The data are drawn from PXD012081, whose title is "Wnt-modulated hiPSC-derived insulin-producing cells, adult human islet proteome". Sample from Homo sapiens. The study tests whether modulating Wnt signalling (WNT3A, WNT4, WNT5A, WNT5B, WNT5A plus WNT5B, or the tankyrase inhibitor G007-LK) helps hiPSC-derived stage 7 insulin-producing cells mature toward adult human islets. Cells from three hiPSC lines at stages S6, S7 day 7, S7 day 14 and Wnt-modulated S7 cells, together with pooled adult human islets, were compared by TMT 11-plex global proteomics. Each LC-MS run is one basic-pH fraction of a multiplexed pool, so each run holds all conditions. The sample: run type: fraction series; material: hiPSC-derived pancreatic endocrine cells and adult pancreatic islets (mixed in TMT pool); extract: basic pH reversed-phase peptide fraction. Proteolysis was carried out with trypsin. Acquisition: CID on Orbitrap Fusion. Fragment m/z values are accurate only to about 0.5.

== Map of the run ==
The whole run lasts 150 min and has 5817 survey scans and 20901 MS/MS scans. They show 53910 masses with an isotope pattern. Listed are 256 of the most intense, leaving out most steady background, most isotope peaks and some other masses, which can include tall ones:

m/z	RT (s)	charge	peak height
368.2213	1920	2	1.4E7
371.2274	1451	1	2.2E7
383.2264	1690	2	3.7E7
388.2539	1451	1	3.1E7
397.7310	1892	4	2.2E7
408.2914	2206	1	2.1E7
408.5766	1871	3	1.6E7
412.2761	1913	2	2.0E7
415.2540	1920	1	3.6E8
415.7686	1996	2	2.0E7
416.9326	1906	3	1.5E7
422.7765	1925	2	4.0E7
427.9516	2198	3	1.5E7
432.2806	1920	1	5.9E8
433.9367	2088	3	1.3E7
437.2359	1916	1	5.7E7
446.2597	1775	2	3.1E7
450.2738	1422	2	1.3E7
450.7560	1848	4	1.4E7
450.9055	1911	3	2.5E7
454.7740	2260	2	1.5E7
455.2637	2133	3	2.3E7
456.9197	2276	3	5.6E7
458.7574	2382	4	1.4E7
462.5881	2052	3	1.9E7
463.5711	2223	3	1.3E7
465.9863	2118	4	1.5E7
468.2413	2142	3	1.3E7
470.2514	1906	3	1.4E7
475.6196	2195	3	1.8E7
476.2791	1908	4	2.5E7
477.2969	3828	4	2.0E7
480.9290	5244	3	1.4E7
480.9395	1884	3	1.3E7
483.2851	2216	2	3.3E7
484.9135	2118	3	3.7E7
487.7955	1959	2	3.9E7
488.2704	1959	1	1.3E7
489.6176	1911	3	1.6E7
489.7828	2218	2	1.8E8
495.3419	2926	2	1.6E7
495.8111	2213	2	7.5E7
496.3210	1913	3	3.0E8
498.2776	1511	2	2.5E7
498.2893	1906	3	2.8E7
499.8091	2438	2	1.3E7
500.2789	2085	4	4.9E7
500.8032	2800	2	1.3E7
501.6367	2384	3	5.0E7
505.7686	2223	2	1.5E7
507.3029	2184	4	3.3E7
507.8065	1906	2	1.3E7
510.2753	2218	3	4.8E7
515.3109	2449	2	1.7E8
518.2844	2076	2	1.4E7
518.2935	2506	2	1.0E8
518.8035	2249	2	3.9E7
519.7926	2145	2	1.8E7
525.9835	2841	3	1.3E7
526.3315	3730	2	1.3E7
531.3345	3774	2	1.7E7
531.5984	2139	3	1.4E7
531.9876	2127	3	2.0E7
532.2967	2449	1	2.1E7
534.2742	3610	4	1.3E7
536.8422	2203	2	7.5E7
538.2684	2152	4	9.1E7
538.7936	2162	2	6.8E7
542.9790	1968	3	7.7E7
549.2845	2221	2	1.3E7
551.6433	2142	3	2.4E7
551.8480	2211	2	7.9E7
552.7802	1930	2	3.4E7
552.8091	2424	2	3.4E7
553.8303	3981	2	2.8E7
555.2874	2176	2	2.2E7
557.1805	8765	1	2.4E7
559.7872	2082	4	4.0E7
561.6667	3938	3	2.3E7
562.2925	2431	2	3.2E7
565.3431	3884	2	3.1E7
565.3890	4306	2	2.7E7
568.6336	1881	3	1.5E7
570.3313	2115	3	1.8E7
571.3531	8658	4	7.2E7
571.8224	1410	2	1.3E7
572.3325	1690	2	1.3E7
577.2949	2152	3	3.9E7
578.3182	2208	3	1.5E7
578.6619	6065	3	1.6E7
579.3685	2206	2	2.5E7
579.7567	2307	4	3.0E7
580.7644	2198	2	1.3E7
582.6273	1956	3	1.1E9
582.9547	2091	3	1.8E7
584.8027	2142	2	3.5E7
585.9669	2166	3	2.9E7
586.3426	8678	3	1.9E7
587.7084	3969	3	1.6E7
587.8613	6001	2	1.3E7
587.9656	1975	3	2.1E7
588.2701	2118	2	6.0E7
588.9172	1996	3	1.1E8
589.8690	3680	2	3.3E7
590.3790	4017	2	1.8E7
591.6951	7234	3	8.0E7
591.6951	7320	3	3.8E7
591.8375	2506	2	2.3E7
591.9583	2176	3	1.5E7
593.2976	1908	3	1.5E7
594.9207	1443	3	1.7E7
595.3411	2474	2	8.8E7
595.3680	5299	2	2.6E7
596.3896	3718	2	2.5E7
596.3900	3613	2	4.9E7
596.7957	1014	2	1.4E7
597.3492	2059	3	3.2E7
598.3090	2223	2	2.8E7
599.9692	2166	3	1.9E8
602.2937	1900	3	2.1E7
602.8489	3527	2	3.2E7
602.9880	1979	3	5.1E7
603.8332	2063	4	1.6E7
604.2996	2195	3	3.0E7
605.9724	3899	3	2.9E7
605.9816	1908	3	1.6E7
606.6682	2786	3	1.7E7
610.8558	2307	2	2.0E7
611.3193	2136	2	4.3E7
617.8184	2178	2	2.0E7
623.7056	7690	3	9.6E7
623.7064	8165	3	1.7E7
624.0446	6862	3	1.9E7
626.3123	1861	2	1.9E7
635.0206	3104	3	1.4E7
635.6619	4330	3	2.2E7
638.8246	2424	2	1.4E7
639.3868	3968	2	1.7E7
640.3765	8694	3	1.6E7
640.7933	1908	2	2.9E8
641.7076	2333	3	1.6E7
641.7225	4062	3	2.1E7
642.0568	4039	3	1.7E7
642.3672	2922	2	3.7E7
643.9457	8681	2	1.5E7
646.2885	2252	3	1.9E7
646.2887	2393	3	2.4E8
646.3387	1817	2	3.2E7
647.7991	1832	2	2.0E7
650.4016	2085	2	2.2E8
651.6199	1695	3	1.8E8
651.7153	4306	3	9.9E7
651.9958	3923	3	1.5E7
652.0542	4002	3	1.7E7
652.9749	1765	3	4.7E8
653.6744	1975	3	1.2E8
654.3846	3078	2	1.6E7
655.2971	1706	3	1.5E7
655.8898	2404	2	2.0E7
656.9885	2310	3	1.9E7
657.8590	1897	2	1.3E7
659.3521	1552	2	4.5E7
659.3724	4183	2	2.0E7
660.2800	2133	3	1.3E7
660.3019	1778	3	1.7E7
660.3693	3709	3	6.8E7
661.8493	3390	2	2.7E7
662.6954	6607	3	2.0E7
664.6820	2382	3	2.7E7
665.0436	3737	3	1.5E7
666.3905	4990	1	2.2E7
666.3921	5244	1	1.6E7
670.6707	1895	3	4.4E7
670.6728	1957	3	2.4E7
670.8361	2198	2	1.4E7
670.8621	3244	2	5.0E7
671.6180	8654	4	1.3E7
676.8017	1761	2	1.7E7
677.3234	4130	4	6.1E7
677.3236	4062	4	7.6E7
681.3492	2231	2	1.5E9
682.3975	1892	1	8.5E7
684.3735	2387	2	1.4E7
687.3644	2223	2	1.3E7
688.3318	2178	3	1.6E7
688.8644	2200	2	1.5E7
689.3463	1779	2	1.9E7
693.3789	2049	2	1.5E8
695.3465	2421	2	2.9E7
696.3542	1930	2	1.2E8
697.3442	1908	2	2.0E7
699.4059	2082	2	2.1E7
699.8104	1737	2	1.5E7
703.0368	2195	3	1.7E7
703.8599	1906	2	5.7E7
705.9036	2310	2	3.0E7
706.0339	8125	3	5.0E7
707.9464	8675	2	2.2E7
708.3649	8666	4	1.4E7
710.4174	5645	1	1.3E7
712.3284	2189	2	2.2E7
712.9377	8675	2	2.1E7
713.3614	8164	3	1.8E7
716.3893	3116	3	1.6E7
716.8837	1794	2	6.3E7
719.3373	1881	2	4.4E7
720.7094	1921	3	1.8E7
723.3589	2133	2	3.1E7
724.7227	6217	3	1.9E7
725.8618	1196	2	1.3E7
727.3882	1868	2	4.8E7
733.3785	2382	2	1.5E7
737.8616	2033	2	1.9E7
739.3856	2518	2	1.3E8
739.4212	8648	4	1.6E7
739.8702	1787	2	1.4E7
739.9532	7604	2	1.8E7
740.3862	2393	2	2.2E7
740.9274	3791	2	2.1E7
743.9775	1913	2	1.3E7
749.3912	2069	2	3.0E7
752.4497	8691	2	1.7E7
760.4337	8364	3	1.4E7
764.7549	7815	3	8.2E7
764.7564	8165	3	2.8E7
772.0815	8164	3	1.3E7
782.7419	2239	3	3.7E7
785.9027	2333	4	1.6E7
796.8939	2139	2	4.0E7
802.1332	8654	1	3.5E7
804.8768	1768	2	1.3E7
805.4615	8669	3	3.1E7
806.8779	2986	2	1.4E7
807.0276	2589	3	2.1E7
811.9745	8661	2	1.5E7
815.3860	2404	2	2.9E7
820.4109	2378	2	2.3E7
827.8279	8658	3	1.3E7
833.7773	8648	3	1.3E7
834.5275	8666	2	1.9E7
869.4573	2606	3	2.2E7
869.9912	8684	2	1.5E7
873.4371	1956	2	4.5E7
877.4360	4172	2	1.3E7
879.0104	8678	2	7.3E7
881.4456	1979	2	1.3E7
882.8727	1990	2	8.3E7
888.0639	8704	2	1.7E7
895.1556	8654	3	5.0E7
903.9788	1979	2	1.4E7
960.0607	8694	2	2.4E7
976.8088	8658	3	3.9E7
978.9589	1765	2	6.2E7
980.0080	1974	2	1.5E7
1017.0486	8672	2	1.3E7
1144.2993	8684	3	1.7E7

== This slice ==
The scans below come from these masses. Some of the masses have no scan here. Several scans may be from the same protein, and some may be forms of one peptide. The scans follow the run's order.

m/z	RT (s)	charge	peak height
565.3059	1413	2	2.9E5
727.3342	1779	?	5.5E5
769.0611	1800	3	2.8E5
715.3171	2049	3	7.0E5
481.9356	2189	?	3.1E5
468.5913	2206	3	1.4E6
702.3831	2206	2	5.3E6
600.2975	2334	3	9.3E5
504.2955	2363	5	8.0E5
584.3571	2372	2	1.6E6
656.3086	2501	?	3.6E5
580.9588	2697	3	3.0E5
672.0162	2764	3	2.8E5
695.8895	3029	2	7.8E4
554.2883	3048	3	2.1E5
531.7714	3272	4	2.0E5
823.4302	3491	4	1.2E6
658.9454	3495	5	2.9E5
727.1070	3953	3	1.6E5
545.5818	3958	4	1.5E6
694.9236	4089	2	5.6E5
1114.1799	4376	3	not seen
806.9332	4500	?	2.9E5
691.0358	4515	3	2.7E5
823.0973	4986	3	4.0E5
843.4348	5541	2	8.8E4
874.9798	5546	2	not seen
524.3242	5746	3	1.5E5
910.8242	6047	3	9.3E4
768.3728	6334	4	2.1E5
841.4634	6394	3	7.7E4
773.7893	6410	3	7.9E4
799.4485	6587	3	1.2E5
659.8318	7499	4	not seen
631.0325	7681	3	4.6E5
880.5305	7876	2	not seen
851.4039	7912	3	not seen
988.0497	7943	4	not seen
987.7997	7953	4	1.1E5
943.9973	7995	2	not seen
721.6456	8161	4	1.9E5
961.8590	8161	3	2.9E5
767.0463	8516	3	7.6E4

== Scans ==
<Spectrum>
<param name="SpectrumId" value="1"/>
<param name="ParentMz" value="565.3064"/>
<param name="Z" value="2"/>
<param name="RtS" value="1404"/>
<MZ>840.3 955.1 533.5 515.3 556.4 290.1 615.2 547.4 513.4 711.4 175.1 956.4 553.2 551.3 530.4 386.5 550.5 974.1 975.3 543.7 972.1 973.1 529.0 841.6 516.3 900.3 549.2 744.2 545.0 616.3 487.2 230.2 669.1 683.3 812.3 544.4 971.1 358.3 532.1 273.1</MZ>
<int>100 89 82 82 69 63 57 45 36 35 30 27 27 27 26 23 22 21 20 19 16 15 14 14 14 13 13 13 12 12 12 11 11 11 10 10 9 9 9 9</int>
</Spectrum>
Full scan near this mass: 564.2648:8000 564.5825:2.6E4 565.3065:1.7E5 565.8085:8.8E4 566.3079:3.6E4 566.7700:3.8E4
Annotated peaks: [(175.1, "y1 +R"), (290.1, "y2 +D"), (615.2, "y5 +PVE"), (744.2, "y6 +E"), (515.3, "b3 +(tmt)-GVE"), (711.4, "b5 +PV"), (840.3, "b6 +E"), (273.1, "y2-NH3"), (358.3, "a2"), (487.2, "a3"), (556.4, "p-H2O²⁺"), (516.3, "b3 M+1"), (616.3, "y5 M+1")]
First choice: (tmt)-GVEPVEDR 98%

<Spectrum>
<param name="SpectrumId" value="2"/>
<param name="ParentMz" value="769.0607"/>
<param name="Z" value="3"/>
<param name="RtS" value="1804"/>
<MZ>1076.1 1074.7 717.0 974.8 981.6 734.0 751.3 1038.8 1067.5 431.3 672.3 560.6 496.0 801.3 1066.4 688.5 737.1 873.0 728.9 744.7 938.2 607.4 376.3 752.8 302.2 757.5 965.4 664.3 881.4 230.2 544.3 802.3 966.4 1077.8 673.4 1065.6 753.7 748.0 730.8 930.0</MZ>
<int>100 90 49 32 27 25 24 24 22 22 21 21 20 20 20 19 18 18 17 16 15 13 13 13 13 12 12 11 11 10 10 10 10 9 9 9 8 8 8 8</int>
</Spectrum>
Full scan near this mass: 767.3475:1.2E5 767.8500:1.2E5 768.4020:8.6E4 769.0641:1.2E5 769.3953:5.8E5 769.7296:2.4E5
Annotated peaks: [(376.3, "y1 +K(tmt)"), (302.2, "y3²⁺ +AR"), (496.0, "y6²⁺ +EEE"), (560.6, "y7²⁺ +E"), (752.8, "y10²⁺ +QQE"), (881.4, "y12²⁺ +QE"), (938.2, "y13²⁺ +L"), (981.6, "y14²⁺ +S"), (431.3, "b2 +(tmt)-NS"), (544.3, "b3 +L"), (672.3, "b4 +Q"), (801.3, "b5 +E"), (965.4, "b14²⁺"), (673.4, "b4 M+1"), (802.3, "b5 M+1")]
First choice: (tmt)-NSLQEQQEEEEEARK(tmt) 99%

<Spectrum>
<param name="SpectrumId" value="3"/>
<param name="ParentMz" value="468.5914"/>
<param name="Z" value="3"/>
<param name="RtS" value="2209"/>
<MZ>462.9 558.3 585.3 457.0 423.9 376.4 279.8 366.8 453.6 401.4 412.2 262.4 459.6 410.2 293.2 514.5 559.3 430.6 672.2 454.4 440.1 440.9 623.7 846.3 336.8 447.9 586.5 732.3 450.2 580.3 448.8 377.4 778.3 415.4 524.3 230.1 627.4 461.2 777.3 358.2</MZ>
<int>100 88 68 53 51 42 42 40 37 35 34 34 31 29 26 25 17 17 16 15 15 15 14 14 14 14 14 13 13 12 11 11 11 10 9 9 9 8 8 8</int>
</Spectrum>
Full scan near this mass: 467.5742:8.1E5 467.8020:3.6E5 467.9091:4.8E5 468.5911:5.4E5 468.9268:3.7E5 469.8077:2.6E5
Annotated peaks: [(461.2, "y4"), (558.3, "y5 +P"), (279.8, "y5²⁺"), (672.2, "y6 +N"), (336.8, "y6²⁺"), (410.2, "y7²⁺ +F"), (358.2, "b1 +(tmt)-Q"), (585.3, "b3 +VQ"), (732.3, "b4 +F"), (846.3, "b5 +N"), (423.9, "b5²⁺"), (559.3, "y5 M+1")]
First choice: (tmt)-QVQFNPGQTR 99%

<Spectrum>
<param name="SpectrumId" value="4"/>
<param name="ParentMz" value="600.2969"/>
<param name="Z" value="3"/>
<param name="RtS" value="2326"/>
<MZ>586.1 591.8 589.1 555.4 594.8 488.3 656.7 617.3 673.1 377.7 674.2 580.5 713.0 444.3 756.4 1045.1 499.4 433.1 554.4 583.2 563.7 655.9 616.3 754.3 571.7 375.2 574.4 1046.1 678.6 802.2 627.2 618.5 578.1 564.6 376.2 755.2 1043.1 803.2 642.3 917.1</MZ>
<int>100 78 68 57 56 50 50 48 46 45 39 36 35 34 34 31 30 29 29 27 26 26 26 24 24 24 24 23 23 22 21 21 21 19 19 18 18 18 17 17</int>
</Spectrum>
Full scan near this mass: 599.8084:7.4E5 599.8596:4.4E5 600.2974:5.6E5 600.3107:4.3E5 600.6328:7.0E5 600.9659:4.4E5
Annotated peaks: -
First choice: unidentified

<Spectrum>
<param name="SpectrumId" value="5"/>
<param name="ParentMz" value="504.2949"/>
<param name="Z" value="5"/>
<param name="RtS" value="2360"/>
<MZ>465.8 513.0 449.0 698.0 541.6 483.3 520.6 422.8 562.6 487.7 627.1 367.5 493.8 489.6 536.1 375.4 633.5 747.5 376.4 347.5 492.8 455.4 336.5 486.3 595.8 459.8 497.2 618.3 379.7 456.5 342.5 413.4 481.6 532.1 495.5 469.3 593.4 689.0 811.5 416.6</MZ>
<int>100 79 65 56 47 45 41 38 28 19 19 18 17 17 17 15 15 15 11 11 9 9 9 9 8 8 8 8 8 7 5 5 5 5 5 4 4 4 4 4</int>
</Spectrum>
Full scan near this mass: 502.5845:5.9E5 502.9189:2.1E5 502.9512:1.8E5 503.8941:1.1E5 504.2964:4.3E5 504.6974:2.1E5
Annotated peaks: [(449.0, "y3²⁺ +YK(tmt)K(tmt)"), (513.0, "y4²⁺ +Q"), (562.6, "y5²⁺ +V"), (627.1, "y6²⁺ +E"), (493.8, "y8³⁺ +PE"), (520.6, "b5²⁺"), (633.5, "b7²⁺ +PE"), (422.8, "b7³⁺"), (698.0, "b8²⁺ +E"), (465.8, "b8³⁺"), (747.5, "b9²⁺ +V"), (811.5, "b10²⁺ +Q"), (541.6, "b10³⁺"), (595.8, "b11³⁺ +Y"), (689.0, "b8-H2O²⁺")]
First choice: (tmt)-HGK(tmt)EEPEEVQYK(tmt)K(tmt) 99%

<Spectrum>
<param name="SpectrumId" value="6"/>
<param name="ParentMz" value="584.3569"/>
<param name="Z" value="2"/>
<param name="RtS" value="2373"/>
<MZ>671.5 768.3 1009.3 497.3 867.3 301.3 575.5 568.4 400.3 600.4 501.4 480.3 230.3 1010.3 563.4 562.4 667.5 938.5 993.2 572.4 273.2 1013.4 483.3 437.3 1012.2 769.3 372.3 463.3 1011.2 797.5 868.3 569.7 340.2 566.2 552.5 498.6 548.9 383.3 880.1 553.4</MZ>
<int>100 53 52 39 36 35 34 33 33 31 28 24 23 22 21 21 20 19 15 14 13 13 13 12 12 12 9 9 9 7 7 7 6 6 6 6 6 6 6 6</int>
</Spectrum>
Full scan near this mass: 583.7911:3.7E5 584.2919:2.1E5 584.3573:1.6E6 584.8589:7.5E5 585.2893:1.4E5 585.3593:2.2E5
Annotated peaks: [(400.3, "y4"), (501.4, "y5 +T"), (600.4, "y6 +V"), (867.3, "y9 +APV"), (301.3, "b1 +(tmt)-A"), (372.3, "b2 +A"), (568.4, "b4 +PV"), (667.5, "b5 +V"), (768.3, "b6 +T"), (383.3, "y4-NH3"), (483.3, "y5-H2O"), (273.2, "a1"), (575.5, "p-H2O²⁺"), (769.3, "b6 M+1"), (868.3, "y9 M+1")]
First choice: (tmt)-AAPVVTAPGR 98%

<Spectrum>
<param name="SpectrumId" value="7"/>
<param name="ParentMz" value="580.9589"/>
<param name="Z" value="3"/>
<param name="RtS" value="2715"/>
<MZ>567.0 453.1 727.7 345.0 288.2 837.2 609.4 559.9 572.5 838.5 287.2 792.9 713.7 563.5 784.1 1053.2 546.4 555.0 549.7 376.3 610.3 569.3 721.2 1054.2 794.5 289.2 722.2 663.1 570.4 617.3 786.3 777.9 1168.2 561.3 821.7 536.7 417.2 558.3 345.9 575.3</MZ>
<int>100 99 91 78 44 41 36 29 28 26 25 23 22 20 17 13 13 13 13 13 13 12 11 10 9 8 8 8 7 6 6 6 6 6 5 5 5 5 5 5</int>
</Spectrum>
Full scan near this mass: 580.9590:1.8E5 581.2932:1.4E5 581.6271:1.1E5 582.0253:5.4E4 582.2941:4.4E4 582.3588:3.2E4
Annotated peaks: [(288.2, "y2 +LR"), (417.2, "y3 +E"), (287.2, "y4²⁺ +R"), (345.0, "y5²⁺ +D"), (453.1, "y7²⁺ +TD"), (567.0, "y9²⁺ +LD"), (609.4, "b3 +(tmt)-YTD"), (837.2, "b5 +LD"), (1053.2, "b7 +TD"), (1168.2, "b8 +D"), (663.1, "b9²⁺ +R"), (727.7, "b10²⁺ +E"), (784.1, "b11²⁺ +L"), (786.3, "y6-NH3"), (610.3, "b3 M+1"), (1054.2, "b7 M+1")]
First choice: (tmt)-YTDLDTDDRELR 99%

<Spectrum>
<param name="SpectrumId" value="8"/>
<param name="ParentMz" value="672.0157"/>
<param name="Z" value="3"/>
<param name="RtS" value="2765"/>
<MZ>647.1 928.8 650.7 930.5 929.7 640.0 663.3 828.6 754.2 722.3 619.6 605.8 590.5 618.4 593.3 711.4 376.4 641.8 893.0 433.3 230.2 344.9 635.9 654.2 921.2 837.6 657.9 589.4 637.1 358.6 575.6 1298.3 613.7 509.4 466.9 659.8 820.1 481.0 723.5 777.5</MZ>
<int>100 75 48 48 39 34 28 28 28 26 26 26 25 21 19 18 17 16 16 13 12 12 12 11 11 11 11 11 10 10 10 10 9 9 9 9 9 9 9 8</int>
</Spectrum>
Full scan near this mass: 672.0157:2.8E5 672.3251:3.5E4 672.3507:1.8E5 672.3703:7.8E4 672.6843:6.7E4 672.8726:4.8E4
Annotated peaks: [(376.4, "y1 +K(tmt)"), (433.3, "y2 +G"), (593.3, "y3 +C(cam)"), (722.3, "y4 +E"), (837.6, "y5 +D"), (828.6, "y10²⁺"), (358.6, "b2²⁺ +(tmt)-EK(tmt)"), (481.0, "b4²⁺ +PF"), (509.4, "b5²⁺ +G"), (589.4, "b6²⁺ +C(cam)"), (647.1, "b7²⁺ +D"), (711.4, "b8²⁺ +E"), (820.1, "b10²⁺ +C(cam)G")]
First choice: (tmt)-EK(tmt)PFGC(cam)DEC(cam)GK(tmt) 99%

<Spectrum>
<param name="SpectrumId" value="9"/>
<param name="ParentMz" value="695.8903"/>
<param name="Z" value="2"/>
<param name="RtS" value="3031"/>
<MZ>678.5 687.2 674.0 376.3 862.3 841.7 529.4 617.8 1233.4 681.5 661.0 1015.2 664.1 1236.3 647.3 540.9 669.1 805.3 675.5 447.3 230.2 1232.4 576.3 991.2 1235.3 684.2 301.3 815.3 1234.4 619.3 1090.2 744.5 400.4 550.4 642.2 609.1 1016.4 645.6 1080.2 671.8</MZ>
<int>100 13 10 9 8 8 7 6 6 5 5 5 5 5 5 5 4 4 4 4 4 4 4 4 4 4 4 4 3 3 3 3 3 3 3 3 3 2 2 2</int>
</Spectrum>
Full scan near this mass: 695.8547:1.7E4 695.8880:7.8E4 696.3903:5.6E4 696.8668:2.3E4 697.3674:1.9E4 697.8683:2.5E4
Annotated peaks: [(376.3, "y1 +K(tmt)"), (619.3, "y3 +NE"), (805.3, "y4 +W"), (862.3, "y5 +G"), (301.3, "b1 +(tmt)-A"), (529.4, "b3 +VE"), (1015.2, "b7")]
First choice: (tmt)-AVEGWNEK(tmt) 99%

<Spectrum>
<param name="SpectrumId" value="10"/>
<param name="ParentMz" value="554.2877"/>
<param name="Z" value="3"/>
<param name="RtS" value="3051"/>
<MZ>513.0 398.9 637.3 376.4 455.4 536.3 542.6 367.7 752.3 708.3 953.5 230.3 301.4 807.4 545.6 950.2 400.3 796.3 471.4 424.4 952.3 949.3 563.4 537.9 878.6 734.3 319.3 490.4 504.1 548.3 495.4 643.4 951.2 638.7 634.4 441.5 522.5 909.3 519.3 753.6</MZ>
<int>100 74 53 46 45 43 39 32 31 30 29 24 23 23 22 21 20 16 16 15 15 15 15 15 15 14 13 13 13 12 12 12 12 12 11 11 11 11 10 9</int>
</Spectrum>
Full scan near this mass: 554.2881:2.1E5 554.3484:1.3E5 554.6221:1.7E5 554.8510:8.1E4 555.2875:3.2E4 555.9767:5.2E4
Annotated peaks: [(376.4, "y1 +K(tmt)"), (536.3, "y2 +C(cam)"), (637.3, "y3 +T"), (319.3, "y3²⁺"), (752.3, "y4 +D"), (495.4, "b2 +(tmt)-HQ"), (796.3, "b4 +WD"), (398.9, "b4²⁺"), (455.4, "b5²⁺ +L"), (513.0, "b6²⁺ +D"), (563.4, "b7²⁺ +T"), (643.4, "b8²⁺ +C(cam)"), (519.3, "y2-NH3"), (634.4, "b8-H2O²⁺")]
First choice: (tmt)-HQWDLDTC(cam)K(tmt) 99%

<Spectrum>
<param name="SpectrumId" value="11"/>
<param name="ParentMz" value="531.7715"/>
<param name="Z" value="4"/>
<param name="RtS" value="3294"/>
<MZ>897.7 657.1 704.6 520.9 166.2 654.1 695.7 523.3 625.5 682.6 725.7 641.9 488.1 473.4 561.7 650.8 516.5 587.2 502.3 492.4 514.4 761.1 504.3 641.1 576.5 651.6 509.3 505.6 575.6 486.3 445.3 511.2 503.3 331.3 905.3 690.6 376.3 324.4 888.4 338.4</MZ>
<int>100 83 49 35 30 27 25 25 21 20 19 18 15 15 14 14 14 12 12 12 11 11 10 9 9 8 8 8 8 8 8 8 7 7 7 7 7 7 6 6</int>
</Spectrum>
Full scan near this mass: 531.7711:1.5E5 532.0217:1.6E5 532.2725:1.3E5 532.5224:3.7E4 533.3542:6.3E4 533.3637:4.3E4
Annotated peaks: [(166.2, "y2²⁺ +RR"), (488.1, "y9²⁺"), (561.7, "y10²⁺ +F"), (725.7, "y13²⁺ +PAC(cam)"), (338.4, "b3²⁺ +(tmt)-ERC(cam)"), (502.3, "b6²⁺ +PAC(cam)"), (575.6, "b7²⁺ +F"), (625.5, "b8²⁺ +V"), (654.1, "b9²⁺ +G"), (704.6, "b10²⁺ +T"), (761.1, "b11²⁺ +I"), (897.7, "b14²⁺ +TGD"), (650.8, "b15³⁺ +R"), (486.3, "y4-NH3"), (587.2, "y5-NH3"), (888.4, "b14-H2O²⁺")]
First choice: (tmt)-ERC(cam)PAC(cam)FVGTITGDRR 99%

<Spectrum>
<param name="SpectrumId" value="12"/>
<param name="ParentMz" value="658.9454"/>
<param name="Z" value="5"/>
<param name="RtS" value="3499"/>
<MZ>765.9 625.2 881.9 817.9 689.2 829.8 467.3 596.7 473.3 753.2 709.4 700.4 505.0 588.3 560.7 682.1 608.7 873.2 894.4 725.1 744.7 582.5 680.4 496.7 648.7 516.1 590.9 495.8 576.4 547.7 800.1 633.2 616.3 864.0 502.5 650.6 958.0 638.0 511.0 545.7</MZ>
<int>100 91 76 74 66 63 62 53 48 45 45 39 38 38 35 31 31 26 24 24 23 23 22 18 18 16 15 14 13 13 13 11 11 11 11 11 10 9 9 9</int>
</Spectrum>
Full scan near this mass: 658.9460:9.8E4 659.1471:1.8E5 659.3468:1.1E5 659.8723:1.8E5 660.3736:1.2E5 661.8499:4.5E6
Compared with scan 2, the neutral mass is about 985.53 Da heavier. Recurring here: that scan's y6²⁺, y10²⁺ and y12²⁺.
Annotated peaks: [(495.8, "y6²⁺"), (753.2, "y10²⁺"), (502.5, "y10³⁺"), (881.9, "y12²⁺ +QE"), (588.3, "y12³⁺"), (608.7, "b6²⁺"), (829.8, "b10²⁺"), (894.4, "b11²⁺ +E"), (958.0, "b12²⁺ +Q")]
First choice: (tmt)-QLEEEK(tmt)NSLQEQQEEEEEARK(tmt) 90%

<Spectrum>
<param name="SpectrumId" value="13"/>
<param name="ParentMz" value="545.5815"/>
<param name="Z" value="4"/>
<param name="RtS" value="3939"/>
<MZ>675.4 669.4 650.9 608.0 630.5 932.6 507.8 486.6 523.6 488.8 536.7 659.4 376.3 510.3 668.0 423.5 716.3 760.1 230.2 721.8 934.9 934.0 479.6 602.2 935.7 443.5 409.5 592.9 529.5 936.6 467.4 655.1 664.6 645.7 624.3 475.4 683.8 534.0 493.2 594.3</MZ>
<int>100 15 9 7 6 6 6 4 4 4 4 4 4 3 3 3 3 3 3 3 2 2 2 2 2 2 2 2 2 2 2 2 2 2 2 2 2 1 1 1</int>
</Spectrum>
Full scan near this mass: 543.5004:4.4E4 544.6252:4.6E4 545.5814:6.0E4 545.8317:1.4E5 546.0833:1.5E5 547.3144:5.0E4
Annotated peaks: [(376.3, "y1 +K(tmt)"), (659.4, "y3 +PW"), (668.0, "y7²⁺"), (423.5, "b3²⁺ +(tmt)-EK(tmt)E")]
First choice: (tmt)-EK(tmt)EFNK(tmt)GPWK(tmt) 90%

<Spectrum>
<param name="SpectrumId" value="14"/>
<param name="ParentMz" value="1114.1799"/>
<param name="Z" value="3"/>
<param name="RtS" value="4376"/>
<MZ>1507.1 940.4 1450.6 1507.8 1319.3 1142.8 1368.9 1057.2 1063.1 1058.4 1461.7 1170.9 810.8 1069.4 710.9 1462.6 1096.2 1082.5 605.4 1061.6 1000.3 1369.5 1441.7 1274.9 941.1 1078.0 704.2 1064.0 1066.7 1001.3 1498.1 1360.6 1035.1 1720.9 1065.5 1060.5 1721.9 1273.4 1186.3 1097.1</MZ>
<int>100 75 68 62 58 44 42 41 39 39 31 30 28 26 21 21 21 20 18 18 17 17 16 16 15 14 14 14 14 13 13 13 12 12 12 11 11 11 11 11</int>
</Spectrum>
Annotated peaks: [(704.2, "y6"), (1000.3, "y9 +PAQ"), (1057.2, "y10 +G"), (1186.3, "y11 +E"), (1273.4, "y12 +S"), (1360.6, "y13 +S"), (1461.7, "y14 +T"), (1063.1, "b7"), (710.9, "b10²⁺ +PME"), (810.8, "b12²⁺ +AE"), (940.4, "b15²⁺ +SGD"), (1078.0, "b18²⁺ +TSS"), (1142.8, "b19²⁺ +E"), (1170.9, "b20²⁺ +G"), (1319.3, "b23²⁺ +PAQ"), (1368.9, "b24²⁺ +V"), (1450.6, "b25²⁺ +Y"), (1507.1, "b26²⁺ +L"), (1069.4, "b18-NH3²⁺ or b18-H2O²⁺"), (1498.1, "b26-NH3²⁺ or b26-H2O²⁺"), (1001.3, "y9 M+1"), (1064.0, "b7 M+1"), (1462.6, "y14 M+1")]
First choice: (tmt)-RTC(cam)ETGEPMEAESGDTSSEGPAQVYLPGR 90%

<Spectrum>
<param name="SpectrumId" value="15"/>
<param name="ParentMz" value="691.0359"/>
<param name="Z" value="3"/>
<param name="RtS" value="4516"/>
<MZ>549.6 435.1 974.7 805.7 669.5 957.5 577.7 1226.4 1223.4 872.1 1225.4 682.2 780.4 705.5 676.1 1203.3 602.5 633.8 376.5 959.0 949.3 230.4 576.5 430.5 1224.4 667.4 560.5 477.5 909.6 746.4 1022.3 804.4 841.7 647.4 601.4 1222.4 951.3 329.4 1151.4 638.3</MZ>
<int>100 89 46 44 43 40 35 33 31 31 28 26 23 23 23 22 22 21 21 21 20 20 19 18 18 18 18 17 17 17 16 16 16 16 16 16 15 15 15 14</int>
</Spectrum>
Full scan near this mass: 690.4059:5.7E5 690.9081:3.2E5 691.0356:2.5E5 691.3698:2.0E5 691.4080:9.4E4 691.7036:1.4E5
Annotated peaks: [(329.4, "y3 +PGR"), (435.1, "y8²⁺"), (549.6, "y10²⁺ +ND"), (805.7, "y15²⁺"), (841.7, "y16²⁺ +A"), (560.5, "b3 +(tmt)-C(cam)AV"), (647.4, "b4 +S"), (746.4, "b5 +V"), (430.5, "b6²⁺ +L"), (974.7, "b7 +D"), (602.5, "b9²⁺ +ND"), (638.3, "b10²⁺ +A"), (872.1, "b14²⁺"), (949.3, "b16²⁺ +PG"), (667.4, "y6-NH3"), (780.4, "y7-NH3")]
First choice: (tmt)-C(cam)AVSVLDNDALAQRPGR 99%

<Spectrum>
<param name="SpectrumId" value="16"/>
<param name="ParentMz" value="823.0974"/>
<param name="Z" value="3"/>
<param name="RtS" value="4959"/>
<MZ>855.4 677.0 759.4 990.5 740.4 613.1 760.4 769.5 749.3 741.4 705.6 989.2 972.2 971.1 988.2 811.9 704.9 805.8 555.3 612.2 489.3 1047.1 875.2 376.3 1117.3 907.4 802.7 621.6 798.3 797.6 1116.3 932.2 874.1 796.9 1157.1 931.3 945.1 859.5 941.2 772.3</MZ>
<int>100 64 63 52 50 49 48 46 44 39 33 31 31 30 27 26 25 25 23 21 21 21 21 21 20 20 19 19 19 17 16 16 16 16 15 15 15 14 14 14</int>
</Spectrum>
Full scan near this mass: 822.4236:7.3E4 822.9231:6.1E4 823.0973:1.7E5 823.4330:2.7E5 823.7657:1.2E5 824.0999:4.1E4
Annotated peaks: [(376.3, "y1 +K(tmt)"), (489.3, "y2 +L"), (759.4, "y5 +GNV"), (612.2, "b4"), (772.3, "b5 +C(cam)"), (859.5, "b6 +S"), (972.2, "b7 +L"), (555.3, "b8²⁺ +H"), (613.1, "b9²⁺ +D"), (677.0, "b10²⁺ +Q"), (705.6, "b11²⁺ +G"), (769.5, "b13²⁺ +AG"), (798.3, "b14²⁺ +G"), (931.3, "b17-H2O²⁺")]
First choice: (tmt)-GN(deam)PIC(cam)SLHDQGAGGNGNVLK(tmt) 55%; (tmt)-GNPIC(cam)SLHDQGAGGN(deam)GNVLK(tmt) 35%
Localization is not certain.

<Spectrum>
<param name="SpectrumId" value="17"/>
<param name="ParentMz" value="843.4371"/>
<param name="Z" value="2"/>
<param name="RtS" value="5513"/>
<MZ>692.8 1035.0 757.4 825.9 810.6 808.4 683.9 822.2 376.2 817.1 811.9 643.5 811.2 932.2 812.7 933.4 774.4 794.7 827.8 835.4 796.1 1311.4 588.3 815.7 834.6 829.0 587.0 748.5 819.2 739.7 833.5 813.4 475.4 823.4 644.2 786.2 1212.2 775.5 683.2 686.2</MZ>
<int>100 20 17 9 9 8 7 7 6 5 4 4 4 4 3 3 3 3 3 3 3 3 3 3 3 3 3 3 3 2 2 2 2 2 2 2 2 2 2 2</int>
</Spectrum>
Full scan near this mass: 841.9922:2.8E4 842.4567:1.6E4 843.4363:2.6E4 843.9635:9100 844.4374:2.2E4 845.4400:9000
Annotated peaks: [(376.2, "y1 +K(tmt)"), (475.4, "y2 +V"), (588.3, "y3 +I"), (774.4, "y5 +GE"), (692.8, "y12²⁺"), (683.2, "b6"), (811.2, "b8 +AG"), (757.4, "y5-NH3"), (775.5, "y5 M+1")]
First choice: (ac)-MEPPEGAGTGEIVK(tmt) 95%

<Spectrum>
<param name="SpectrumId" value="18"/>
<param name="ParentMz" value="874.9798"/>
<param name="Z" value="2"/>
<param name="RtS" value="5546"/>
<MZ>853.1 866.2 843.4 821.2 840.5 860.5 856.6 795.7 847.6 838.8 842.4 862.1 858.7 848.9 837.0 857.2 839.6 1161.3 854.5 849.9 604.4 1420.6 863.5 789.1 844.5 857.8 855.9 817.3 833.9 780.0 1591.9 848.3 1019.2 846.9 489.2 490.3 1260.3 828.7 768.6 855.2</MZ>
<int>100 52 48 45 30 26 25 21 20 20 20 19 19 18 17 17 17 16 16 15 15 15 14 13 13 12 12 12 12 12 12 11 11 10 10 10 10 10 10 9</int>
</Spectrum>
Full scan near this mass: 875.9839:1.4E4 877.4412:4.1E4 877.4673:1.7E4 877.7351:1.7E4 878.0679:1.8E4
Annotated peaks: [(604.4, "y4"), (817.3, "y6 +NV"), (1420.6, "y11"), (489.2, "b2 +(tmt)-VC(cam)"), (866.2, "p-H2O²⁺")]
First choice: (tmt)-VC(cam)VGTWNVNGGK(tmt) 90%

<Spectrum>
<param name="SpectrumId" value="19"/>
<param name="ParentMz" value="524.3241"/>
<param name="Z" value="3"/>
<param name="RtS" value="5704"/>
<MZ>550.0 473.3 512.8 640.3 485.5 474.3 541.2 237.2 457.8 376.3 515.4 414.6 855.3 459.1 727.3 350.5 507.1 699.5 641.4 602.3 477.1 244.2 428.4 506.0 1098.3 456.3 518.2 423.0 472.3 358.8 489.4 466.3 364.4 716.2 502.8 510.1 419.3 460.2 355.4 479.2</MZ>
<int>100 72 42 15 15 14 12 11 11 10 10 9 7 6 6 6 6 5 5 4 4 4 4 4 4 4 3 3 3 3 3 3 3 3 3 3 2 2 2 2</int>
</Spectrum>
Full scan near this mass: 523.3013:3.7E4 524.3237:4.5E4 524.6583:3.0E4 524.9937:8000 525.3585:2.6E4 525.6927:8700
Annotated peaks: [(376.3, "y1 +K(tmt)"), (473.3, "y2 +P"), (237.2, "y2²⁺"), (602.3, "y3 +E"), (716.2, "y4 +N"), (358.8, "y4²⁺"), (466.3, "y6²⁺ +SQ"), (456.3, "b2 +(tmt)-IL"), (640.3, "b4 +AL"), (727.3, "b5 +S"), (364.4, "b5²⁺"), (855.3, "b6 +Q"), (485.5, "b7²⁺ +N"), (550.0, "b8²⁺ +E"), (419.3, "b6-H2O²⁺"), (541.2, "b8-H2O²⁺ or b8-NH3²⁺"), (474.3, "y2 M+1"), (641.4, "b4 M+1")]
First choice: (tmt)-ILALSQNEPK(tmt) 99%

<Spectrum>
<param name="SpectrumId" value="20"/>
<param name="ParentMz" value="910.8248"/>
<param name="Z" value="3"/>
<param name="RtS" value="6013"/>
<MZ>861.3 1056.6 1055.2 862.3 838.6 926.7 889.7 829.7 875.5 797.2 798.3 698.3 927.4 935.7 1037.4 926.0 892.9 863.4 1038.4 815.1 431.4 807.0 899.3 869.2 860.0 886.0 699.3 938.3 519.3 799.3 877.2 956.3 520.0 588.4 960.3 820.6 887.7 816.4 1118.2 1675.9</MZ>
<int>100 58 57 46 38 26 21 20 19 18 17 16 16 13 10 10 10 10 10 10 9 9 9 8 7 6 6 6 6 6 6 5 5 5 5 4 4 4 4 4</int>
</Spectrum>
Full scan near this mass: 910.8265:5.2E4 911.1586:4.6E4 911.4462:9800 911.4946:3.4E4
Annotated peaks: [(861.3, "y6"), (431.4, "y6²⁺"), (960.3, "y7 +V"), (1118.2, "y9 +GT"), (838.6, "y15²⁺"), (887.7, "y16²⁺ +V"), (588.4, "b4"), (869.2, "b7 +PIA"), (956.3, "b8 +S"), (1055.2, "b9 +V"), (807.0, "b15²⁺"), (886.0, "b17²⁺ +GT"), (935.7, "b18²⁺ +V"), (938.3, "b8-H2O"), (1037.4, "b9-H2O"), (829.7, "y15-NH3²⁺ or y15-H2O²⁺"), (862.3, "y6 M+1")]
First choice: (tmt)-TVGTPIASVPGSTNTGTVPGSEK(tmt)D 90%

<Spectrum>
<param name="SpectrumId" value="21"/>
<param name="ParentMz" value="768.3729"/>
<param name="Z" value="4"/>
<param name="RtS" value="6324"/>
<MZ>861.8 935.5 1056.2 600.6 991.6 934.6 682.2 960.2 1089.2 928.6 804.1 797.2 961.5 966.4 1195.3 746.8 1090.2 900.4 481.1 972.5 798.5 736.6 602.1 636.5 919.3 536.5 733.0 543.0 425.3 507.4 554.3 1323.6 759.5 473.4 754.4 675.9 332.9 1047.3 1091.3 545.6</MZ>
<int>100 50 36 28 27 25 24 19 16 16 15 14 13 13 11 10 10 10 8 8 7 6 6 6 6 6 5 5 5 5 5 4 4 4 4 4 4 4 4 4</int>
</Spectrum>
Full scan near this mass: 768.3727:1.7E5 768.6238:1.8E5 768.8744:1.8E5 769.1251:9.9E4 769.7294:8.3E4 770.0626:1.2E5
Annotated peaks: [(425.3, "y3 +HIR"), (554.3, "y4 +E"), (682.2, "y5 +Q"), (797.2, "y6 +D"), (960.2, "y7 +Y"), (1089.2, "y8 +E"), (733.0, "y11²⁺ +DFL"), (507.4, "b5²⁺"), (600.6, "b7²⁺ +AD"), (746.8, "b9²⁺ +YE"), (804.1, "b10²⁺ +D"), (861.8, "b11²⁺ +D"), (934.6, "b12²⁺ +F"), (991.6, "b13²⁺ +L"), (1056.2, "b14²⁺ +E"), (1195.3, "b16²⁺ +YD"), (1323.6, "b18²⁺ +QE"), (928.6, "b19³⁺ +H"), (966.4, "b20³⁺ +I"), (1090.2, "y8 M+1")]
First choice: (tmt)-APK(tmt)EEADYEDDFLEYDQEHIR 99%

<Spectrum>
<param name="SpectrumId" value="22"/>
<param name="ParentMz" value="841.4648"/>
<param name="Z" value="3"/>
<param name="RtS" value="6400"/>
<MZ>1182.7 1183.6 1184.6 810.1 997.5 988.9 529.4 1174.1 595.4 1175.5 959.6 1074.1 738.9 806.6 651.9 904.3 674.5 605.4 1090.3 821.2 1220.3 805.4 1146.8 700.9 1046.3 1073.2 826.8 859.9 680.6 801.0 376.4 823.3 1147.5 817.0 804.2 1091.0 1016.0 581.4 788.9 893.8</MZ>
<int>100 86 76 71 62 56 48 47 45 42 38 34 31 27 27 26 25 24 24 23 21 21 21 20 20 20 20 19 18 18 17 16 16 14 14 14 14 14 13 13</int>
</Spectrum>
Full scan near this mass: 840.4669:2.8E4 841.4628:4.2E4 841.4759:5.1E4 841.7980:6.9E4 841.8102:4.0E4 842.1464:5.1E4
Annotated peaks: [(605.4, "y5"), (805.4, "y7 +SI"), (904.3, "y8 +V"), (1220.3, "y12"), (595.4, "b7²⁺"), (651.9, "b8²⁺ +L"), (680.6, "b9²⁺ +G"), (810.1, "b12²⁺ +GSD"), (859.9, "b13²⁺ +V"), (959.6, "b15²⁺ +SI"), (1016.0, "b16²⁺ +L"), (1074.1, "b17²⁺ +D"), (817.0, "y16-H2O²⁺"), (801.0, "b12-H2O²⁺"), (893.8, "b14-H2O²⁺")]
First choice: (tmt)-VGK(tmt)ETSELGGSDVSILDTTR 90%

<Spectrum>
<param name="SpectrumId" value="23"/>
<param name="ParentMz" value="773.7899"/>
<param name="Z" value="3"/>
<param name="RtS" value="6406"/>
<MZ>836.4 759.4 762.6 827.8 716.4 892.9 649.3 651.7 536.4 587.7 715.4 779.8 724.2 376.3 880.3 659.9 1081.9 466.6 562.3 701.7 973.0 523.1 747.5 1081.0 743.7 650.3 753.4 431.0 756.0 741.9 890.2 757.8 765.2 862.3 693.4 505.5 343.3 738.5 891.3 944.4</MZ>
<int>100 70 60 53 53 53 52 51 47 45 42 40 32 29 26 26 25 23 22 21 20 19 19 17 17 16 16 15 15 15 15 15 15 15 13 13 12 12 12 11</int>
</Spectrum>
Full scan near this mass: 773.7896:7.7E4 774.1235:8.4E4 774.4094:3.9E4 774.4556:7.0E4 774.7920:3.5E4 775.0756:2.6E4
Annotated peaks: [(376.3, "y1 +K(tmt)"), (536.4, "y2 +C(cam)"), (649.3, "y3 +I"), (762.6, "y4 +L"), (747.5, "b2 +(tmt)-C(cam)K(tmt)"), (431.0, "b3²⁺ +L"), (466.6, "b4²⁺ +A"), (523.1, "b5²⁺ +L"), (587.7, "b6²⁺ +E"), (651.7, "b7²⁺ +Q"), (715.4, "b8²⁺ +Q"), (779.8, "b9²⁺ +Q"), (836.4, "b10²⁺ +L"), (892.9, "b11²⁺ +I"), (973.0, "b12²⁺ +C(cam)"), (650.3, "y3 M+1")]
First choice: (tmt)-C(cam)K(tmt)LALEQQQLIC(cam)K(tmt) 99%

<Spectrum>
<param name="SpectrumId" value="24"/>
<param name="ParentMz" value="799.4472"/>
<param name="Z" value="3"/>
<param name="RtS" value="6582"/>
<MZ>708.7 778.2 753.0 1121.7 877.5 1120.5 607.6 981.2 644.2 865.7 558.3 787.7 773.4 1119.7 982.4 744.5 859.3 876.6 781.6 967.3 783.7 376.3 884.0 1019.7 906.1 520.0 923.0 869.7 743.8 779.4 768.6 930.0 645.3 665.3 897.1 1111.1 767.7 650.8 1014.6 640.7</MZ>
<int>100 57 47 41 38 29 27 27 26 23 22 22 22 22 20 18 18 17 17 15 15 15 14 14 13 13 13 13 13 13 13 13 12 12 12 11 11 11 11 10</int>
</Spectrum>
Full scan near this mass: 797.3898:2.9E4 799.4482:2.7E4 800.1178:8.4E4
Annotated peaks: [(376.3, "y1 +K(tmt)"), (1019.7, "y14²⁺"), (644.2, "b4"), (607.6, "b7²⁺ +K(tmt)LV"), (650.8, "b8²⁺ +S"), (708.7, "b9²⁺ +D"), (743.8, "b10²⁺ +A"), (865.7, "b12²⁺ +NE"), (930.0, "b13²⁺ +Q"), (645.3, "b4 M+1")]
First choice: (tmt)-EGLDK(tmt)LVSDANEQYK(tmt) 99%

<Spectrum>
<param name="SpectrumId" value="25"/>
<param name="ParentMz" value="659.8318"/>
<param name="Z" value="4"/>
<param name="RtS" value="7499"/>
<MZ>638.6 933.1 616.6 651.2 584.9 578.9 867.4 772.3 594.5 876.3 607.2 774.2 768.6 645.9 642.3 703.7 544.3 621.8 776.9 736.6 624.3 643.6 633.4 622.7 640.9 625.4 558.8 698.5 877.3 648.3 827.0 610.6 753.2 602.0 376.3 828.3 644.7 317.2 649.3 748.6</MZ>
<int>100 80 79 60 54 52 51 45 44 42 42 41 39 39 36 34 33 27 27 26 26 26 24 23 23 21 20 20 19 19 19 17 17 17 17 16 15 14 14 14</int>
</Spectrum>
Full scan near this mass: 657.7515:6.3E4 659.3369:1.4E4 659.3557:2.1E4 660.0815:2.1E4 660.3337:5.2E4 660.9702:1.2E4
Annotated peaks: -
First choice: no confident match

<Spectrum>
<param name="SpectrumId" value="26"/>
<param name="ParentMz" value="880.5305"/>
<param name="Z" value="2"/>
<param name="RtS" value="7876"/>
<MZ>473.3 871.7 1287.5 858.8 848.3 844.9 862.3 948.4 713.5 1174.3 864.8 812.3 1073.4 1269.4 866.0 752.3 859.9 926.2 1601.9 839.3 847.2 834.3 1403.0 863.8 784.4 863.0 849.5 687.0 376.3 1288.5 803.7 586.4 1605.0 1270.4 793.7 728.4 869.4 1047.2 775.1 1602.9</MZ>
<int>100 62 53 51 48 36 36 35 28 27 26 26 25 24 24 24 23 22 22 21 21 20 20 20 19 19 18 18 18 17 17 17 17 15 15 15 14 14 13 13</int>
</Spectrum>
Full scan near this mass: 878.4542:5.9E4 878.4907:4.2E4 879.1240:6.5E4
Annotated peaks: [(376.3, "y1 +K(tmt)"), (473.3, "y2 +P"), (586.4, "y3 +L"), (687.0, "y4 +T"), (834.3, "y5 +F"), (948.4, "y6 +N"), (812.3, "b5"), (926.2, "b6 +N"), (1073.4, "b7 +F"), (1174.3, "b8 +T"), (1287.5, "b9 +L"), (871.7, "p-H2O²⁺"), (1288.5, "b9 M+1")]
First choice: (tmt)-QLNQVNFTLPK(tmt) 99%

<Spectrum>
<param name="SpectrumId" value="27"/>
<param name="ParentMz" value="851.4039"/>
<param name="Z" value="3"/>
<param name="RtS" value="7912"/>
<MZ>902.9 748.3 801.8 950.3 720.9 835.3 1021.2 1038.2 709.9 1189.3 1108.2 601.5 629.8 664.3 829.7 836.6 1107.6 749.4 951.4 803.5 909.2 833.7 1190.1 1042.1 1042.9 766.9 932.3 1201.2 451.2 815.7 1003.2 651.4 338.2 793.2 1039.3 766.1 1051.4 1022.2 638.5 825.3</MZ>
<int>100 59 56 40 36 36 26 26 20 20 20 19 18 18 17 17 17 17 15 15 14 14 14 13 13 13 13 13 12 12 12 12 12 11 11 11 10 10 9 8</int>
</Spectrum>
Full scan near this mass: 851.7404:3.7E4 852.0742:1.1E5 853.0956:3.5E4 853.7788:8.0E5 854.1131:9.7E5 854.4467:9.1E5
Annotated peaks: [(338.2, "y2 +YR"), (451.2, "y3 +L"), (748.3, "y6 +PSL"), (835.3, "y7 +S"), (950.3, "y8 +D"), (909.2, "b6"), (1038.2, "b7 +E"), (1201.2, "b8 +Y"), (709.9, "b10²⁺ +GC(cam)"), (766.1, "b11²⁺ +L"), (801.8, "b12²⁺ +A"), (902.9, "b14²⁺ +DS"), (1051.4, "b17²⁺ +PSL"), (1108.2, "b18²⁺ +L"), (1189.3, "b19²⁺ +Y"), (932.3, "y8-H2O"), (1021.2, "y9 or b7-NH3"), (749.4, "y6 M+1"), (1039.3, "b7 M+1")]
First choice: (tmt)-YSPM(ox)NAEYGC(cam)LADSPSLLYR 99%

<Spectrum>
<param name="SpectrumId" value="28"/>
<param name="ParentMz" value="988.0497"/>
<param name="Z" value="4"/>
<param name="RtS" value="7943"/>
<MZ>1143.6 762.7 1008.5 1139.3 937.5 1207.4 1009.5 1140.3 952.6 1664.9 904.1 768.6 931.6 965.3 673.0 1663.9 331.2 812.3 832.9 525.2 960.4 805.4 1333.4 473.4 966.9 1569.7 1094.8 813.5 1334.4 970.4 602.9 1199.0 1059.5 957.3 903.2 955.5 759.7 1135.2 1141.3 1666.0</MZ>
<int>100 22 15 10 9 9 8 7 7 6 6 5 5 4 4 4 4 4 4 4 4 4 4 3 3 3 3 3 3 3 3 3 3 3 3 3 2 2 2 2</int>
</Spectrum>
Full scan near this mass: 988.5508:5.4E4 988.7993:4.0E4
Annotated peaks: [(473.4, "y2 +PK(tmt)"), (812.3, "y5 +PLE"), (1008.5, "y14²⁺"), (1094.8, "y16²⁺ +AT"), (1143.6, "y17²⁺ +P"), (762.7, "y17³⁺"), (1207.4, "y18²⁺ +Q"), (331.2, "b1 +(tmt)-T"), (965.3, "b8"), (1139.3, "b10 +SS"), (1663.9, "b15"), (966.9, "b18²⁺ +PAT"), (1664.9, "b29-H2O²⁺"), (937.5, "y22³⁺ or a8"), (1140.3, "b10 M+1")]
First choice: (tmt)-TPGPPSAQSSPIDAQPATPLPQK(tmt)DPAQPLEPK(tmt) picked at isotope +1 85%; something unlisted 15%

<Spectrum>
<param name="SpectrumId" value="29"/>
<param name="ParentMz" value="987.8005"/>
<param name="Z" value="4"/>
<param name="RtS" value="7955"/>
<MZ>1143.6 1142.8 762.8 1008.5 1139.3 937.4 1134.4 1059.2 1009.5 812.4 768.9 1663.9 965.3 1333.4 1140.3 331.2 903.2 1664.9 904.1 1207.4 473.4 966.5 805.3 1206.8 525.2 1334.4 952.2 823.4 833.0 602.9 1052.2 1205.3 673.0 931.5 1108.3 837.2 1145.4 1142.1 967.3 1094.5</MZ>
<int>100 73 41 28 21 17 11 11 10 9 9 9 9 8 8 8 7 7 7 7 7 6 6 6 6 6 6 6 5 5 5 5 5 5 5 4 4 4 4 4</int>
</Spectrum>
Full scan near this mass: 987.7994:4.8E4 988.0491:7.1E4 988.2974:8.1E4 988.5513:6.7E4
Annotated peaks: [(473.4, "y2 +PK(tmt)"), (812.4, "y5 +PLE"), (1008.5, "y14²⁺"), (1059.2, "y15²⁺ +T"), (1094.5, "y16²⁺ +A"), (1143.6, "y17²⁺ +P"), (762.8, "y17³⁺"), (1207.4, "y18²⁺ +Q"), (805.3, "y18³⁺"), (331.2, "b1 +(tmt)-T"), (965.3, "b8"), (1139.3, "b10 +SS"), (768.9, "b14²⁺"), (1663.9, "b15 +Q"), (937.4, "y22³⁺ or a8"), (1134.4, "y17-H2O²⁺ or y17-NH3²⁺"), (966.5, "b8 M+1"), (1140.3, "b10 M+1")]
First choice: (tmt)-TPGPPSAQSSPIDAQPATPLPQK(tmt)DPAQPLEPK(tmt) 90%

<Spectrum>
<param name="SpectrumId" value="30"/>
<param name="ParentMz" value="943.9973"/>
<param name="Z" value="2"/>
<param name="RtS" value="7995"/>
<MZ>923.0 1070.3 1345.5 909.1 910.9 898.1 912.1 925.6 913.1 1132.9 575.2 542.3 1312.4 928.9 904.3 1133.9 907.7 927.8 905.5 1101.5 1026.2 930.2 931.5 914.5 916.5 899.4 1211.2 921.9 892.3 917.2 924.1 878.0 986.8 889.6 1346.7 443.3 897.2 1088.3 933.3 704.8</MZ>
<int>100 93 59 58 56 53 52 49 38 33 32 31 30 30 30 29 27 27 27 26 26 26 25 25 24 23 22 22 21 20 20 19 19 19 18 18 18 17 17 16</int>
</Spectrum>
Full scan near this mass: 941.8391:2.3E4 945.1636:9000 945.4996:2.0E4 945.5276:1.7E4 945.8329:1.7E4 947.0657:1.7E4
Annotated peaks: [(575.2, "y5"), (1088.3, "y10"), (1345.5, "y12 +PC(cam)"), (443.3, "b2 +(tmt)-NV"), (542.3, "b3 +V"), (1346.7, "y12 M+1")]
First choice: (tmt)-NVVPC(cam)VLSVN(deam)GDLDR 25%; something unlisted 75%

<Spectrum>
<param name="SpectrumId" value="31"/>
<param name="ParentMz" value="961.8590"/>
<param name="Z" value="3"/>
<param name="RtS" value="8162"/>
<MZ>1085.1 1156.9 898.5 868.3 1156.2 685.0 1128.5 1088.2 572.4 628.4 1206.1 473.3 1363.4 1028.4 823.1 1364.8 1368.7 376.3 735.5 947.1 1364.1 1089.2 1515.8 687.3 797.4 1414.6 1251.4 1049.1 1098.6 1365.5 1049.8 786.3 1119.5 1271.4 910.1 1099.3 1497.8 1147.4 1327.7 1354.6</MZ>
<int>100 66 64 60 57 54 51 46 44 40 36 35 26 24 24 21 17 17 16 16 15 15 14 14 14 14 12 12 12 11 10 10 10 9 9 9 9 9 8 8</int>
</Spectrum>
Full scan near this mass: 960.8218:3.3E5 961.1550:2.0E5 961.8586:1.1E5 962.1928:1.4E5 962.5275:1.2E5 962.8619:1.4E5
Annotated peaks: [(376.3, "y1 +K(tmt)"), (473.3, "y2 +P"), (572.4, "y3 +V"), (687.3, "y4 +D"), (1368.7, "y8"), (685.0, "y8²⁺"), (735.5, "y9²⁺ +T"), (898.5, "y11²⁺ +YY"), (1085.1, "y14²⁺ +EED"), (1128.5, "y15²⁺ +S"), (1271.4, "y18²⁺ +GLD"), (628.4, "b4"), (1414.6, "b10"), (1515.8, "b11 +T"), (1049.8, "b14²⁺ +PQK(tmt)"), (1099.3, "b15²⁺ +V"), (1156.9, "b16²⁺ +D"), (1206.1, "b17²⁺ +V"), (947.1, "y12-H2O²⁺"), (1497.8, "b11-H2O")]
First choice: (tmt)-LGLDSEEDYYTPQK(tmt)VDVPK(tmt) 99%

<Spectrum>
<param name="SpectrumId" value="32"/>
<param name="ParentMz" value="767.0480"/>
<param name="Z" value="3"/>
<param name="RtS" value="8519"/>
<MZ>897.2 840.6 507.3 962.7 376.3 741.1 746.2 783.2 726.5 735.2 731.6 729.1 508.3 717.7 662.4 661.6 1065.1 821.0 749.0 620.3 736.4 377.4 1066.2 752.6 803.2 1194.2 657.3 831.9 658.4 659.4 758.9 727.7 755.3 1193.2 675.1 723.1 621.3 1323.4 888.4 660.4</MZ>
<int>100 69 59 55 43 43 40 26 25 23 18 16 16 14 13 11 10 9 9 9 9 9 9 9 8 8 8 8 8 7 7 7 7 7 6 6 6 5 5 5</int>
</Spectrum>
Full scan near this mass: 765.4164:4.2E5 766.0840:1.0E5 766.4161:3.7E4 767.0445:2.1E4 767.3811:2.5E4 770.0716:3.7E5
Annotated peaks: [(376.3, "y1 +K(tmt)"), (507.3, "y2 +M"), (620.3, "y3 +L"), (735.2, "y4 +D"), (749.0, "y10²⁺"), (675.1, "b4"), (803.2, "b5 +Q"), (1065.1, "b7 +DF"), (1193.2, "b8 +Q"), (661.6, "b9²⁺ +E"), (726.5, "b10²⁺ +E"), (783.2, "b11²⁺ +L"), (840.6, "b12²⁺ +D"), (897.2, "b13²⁺ +L"), (962.7, "b14²⁺ +M"), (657.3, "b4-H2O"), (377.4, "y1 M+1"), (508.3, "y2 M+1"), (1066.2, "b7 M+1")]
First choice: (tmt)-DQSDQDFQEELDLMK(tmt) 99%

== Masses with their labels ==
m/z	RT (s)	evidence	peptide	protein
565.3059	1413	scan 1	(tmt)-GVEPVEDR	FREM2
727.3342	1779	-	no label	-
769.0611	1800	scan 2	(tmt)-NSLQEQQEEEEEARK(tmt)	MYH10
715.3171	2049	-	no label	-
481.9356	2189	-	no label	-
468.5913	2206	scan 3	(tmt)-QVQFNPGQTR	FREM2
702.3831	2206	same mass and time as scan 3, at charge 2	(tmt)-QVQFNPGQTR	FREM2
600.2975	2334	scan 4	no label	-
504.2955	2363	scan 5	(tmt)-HGK(tmt)EEPEEVQYK(tmt)K(tmt)	FOCAD
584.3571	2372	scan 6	(tmt)-AAPVVTAPGR	MRPL9
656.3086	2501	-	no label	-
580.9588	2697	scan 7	(tmt)-YTDLDTDDRELR	FREM2
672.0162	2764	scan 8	(tmt)-EK(tmt)PFGC(cam)DEC(cam)GK(tmt)	ZFP62
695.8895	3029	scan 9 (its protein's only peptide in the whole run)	(tmt)-AVEGWNEK(tmt)	UVSSA (rests on one peptide)
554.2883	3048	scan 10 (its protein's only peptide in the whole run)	(tmt)-HQWDLDTC(cam)K(tmt)	RABEPK (rests on one peptide)
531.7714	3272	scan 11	(tmt)-ERC(cam)PAC(cam)FVGTITGDRR	PFAS
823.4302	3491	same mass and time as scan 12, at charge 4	(tmt)-QLEEEK(tmt)NSLQEQQEEEEEARK(tmt)	MYH10
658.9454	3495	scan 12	(tmt)-QLEEEK(tmt)NSLQEQQEEEEEARK(tmt)	MYH10
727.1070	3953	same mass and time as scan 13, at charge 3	(tmt)-EK(tmt)EFNK(tmt)GPWK(tmt)	DDB1
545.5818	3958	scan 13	(tmt)-EK(tmt)EFNK(tmt)GPWK(tmt)	DDB1
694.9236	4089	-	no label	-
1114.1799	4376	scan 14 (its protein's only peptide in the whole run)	(tmt)-RTC(cam)ETGEPMEAESGDTSSEGPAQVYLPGR	GRWD1 (rests on one peptide)
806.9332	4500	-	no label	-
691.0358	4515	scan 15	(tmt)-C(cam)AVSVLDNDALAQRPGR	FREM2
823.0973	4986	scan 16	(tmt)-GN(deam)PIC(cam)SLHDQGAGGNGNVLK(tmt) (site uncertain)	PFAS
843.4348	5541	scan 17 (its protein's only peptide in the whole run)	(ac)-MEPPEGAGTGEIVK(tmt)	DBNDD1 (rests on one peptide)
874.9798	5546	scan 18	(tmt)-VC(cam)VGTWNVNGGK(tmt)	SYNJ1
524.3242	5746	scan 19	(tmt)-ILALSQNEPK(tmt)	FAM169A
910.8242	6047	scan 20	(tmt)-TVGTPIASVPGSTNTGTVPGSEK(tmt)D	PSMD1
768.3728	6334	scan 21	(tmt)-APK(tmt)EEADYEDDFLEYDQEHIR	DICER1
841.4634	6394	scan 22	(tmt)-VGK(tmt)ETSELGGSDVSILDTTR	RNF213
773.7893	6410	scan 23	(tmt)-C(cam)K(tmt)LALEQQQLIC(cam)K(tmt)	CHERP
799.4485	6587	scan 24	(tmt)-EGLDK(tmt)LVSDANEQYK(tmt)	MACF1
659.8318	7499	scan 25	no label	-
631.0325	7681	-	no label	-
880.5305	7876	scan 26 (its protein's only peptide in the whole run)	(tmt)-QLNQVNFTLPK(tmt)	RAB11FIP1 (rests on one peptide)
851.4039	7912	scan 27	(tmt)-YSPM(ox)NAEYGC(cam)LADSPSLLYR	FREM2
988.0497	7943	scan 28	(tmt)-TPGPPSAQSSPIDAQPATPLPQK(tmt)DPAQPLEPK(tmt) picked at isotope +1	SYNJ1
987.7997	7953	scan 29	(tmt)-TPGPPSAQSSPIDAQPATPLPQK(tmt)DPAQPLEPK(tmt)	SYNJ1
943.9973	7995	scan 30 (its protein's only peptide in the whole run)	(tmt)-NVVPC(cam)VLSVN(deam)GDLDR (only a guess)	POLG2, if the peptide is right (rests on one peptide)
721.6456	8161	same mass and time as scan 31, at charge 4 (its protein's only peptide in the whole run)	(tmt)-LGLDSEEDYYTPQK(tmt)VDVPK(tmt)	NEK9 (rests on one peptide)
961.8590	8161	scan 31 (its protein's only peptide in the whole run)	(tmt)-LGLDSEEDYYTPQK(tmt)VDVPK(tmt)	NEK9 (rests on one peptide)
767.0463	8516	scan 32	(tmt)-DQSDQDFQEELDLMK(tmt)	IQGAP1

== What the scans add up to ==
- Scans 1, 3, 7, 15 and 27: 5 peptides of FRAS1-related extracellular matrix protein 2 (FREM2, Q5SZK8). These scans cover residues 105-121, 728-739, 1155-1162, 1825-1834 and 2930-2949 of its 3169 residues.
- Scans 2 and 12: 2 peptides of Myosin-10 (MYH10, P35580). These scans cover residues 1340-1360 of its 1976 residues.
- Scans 11 and 16: 2 peptides of Phosphoribosylformylglycinamidine synthase (PFAS, O15067). These scans cover residues 508-527 and 582-597 of its 1338 residues.
- Scans 18, 28 and 29: 2 peptides of Synaptojanin-1 (SYNJ1, O43426). These scans cover residues 535-546 and 1075-1106 of its 1573 residues.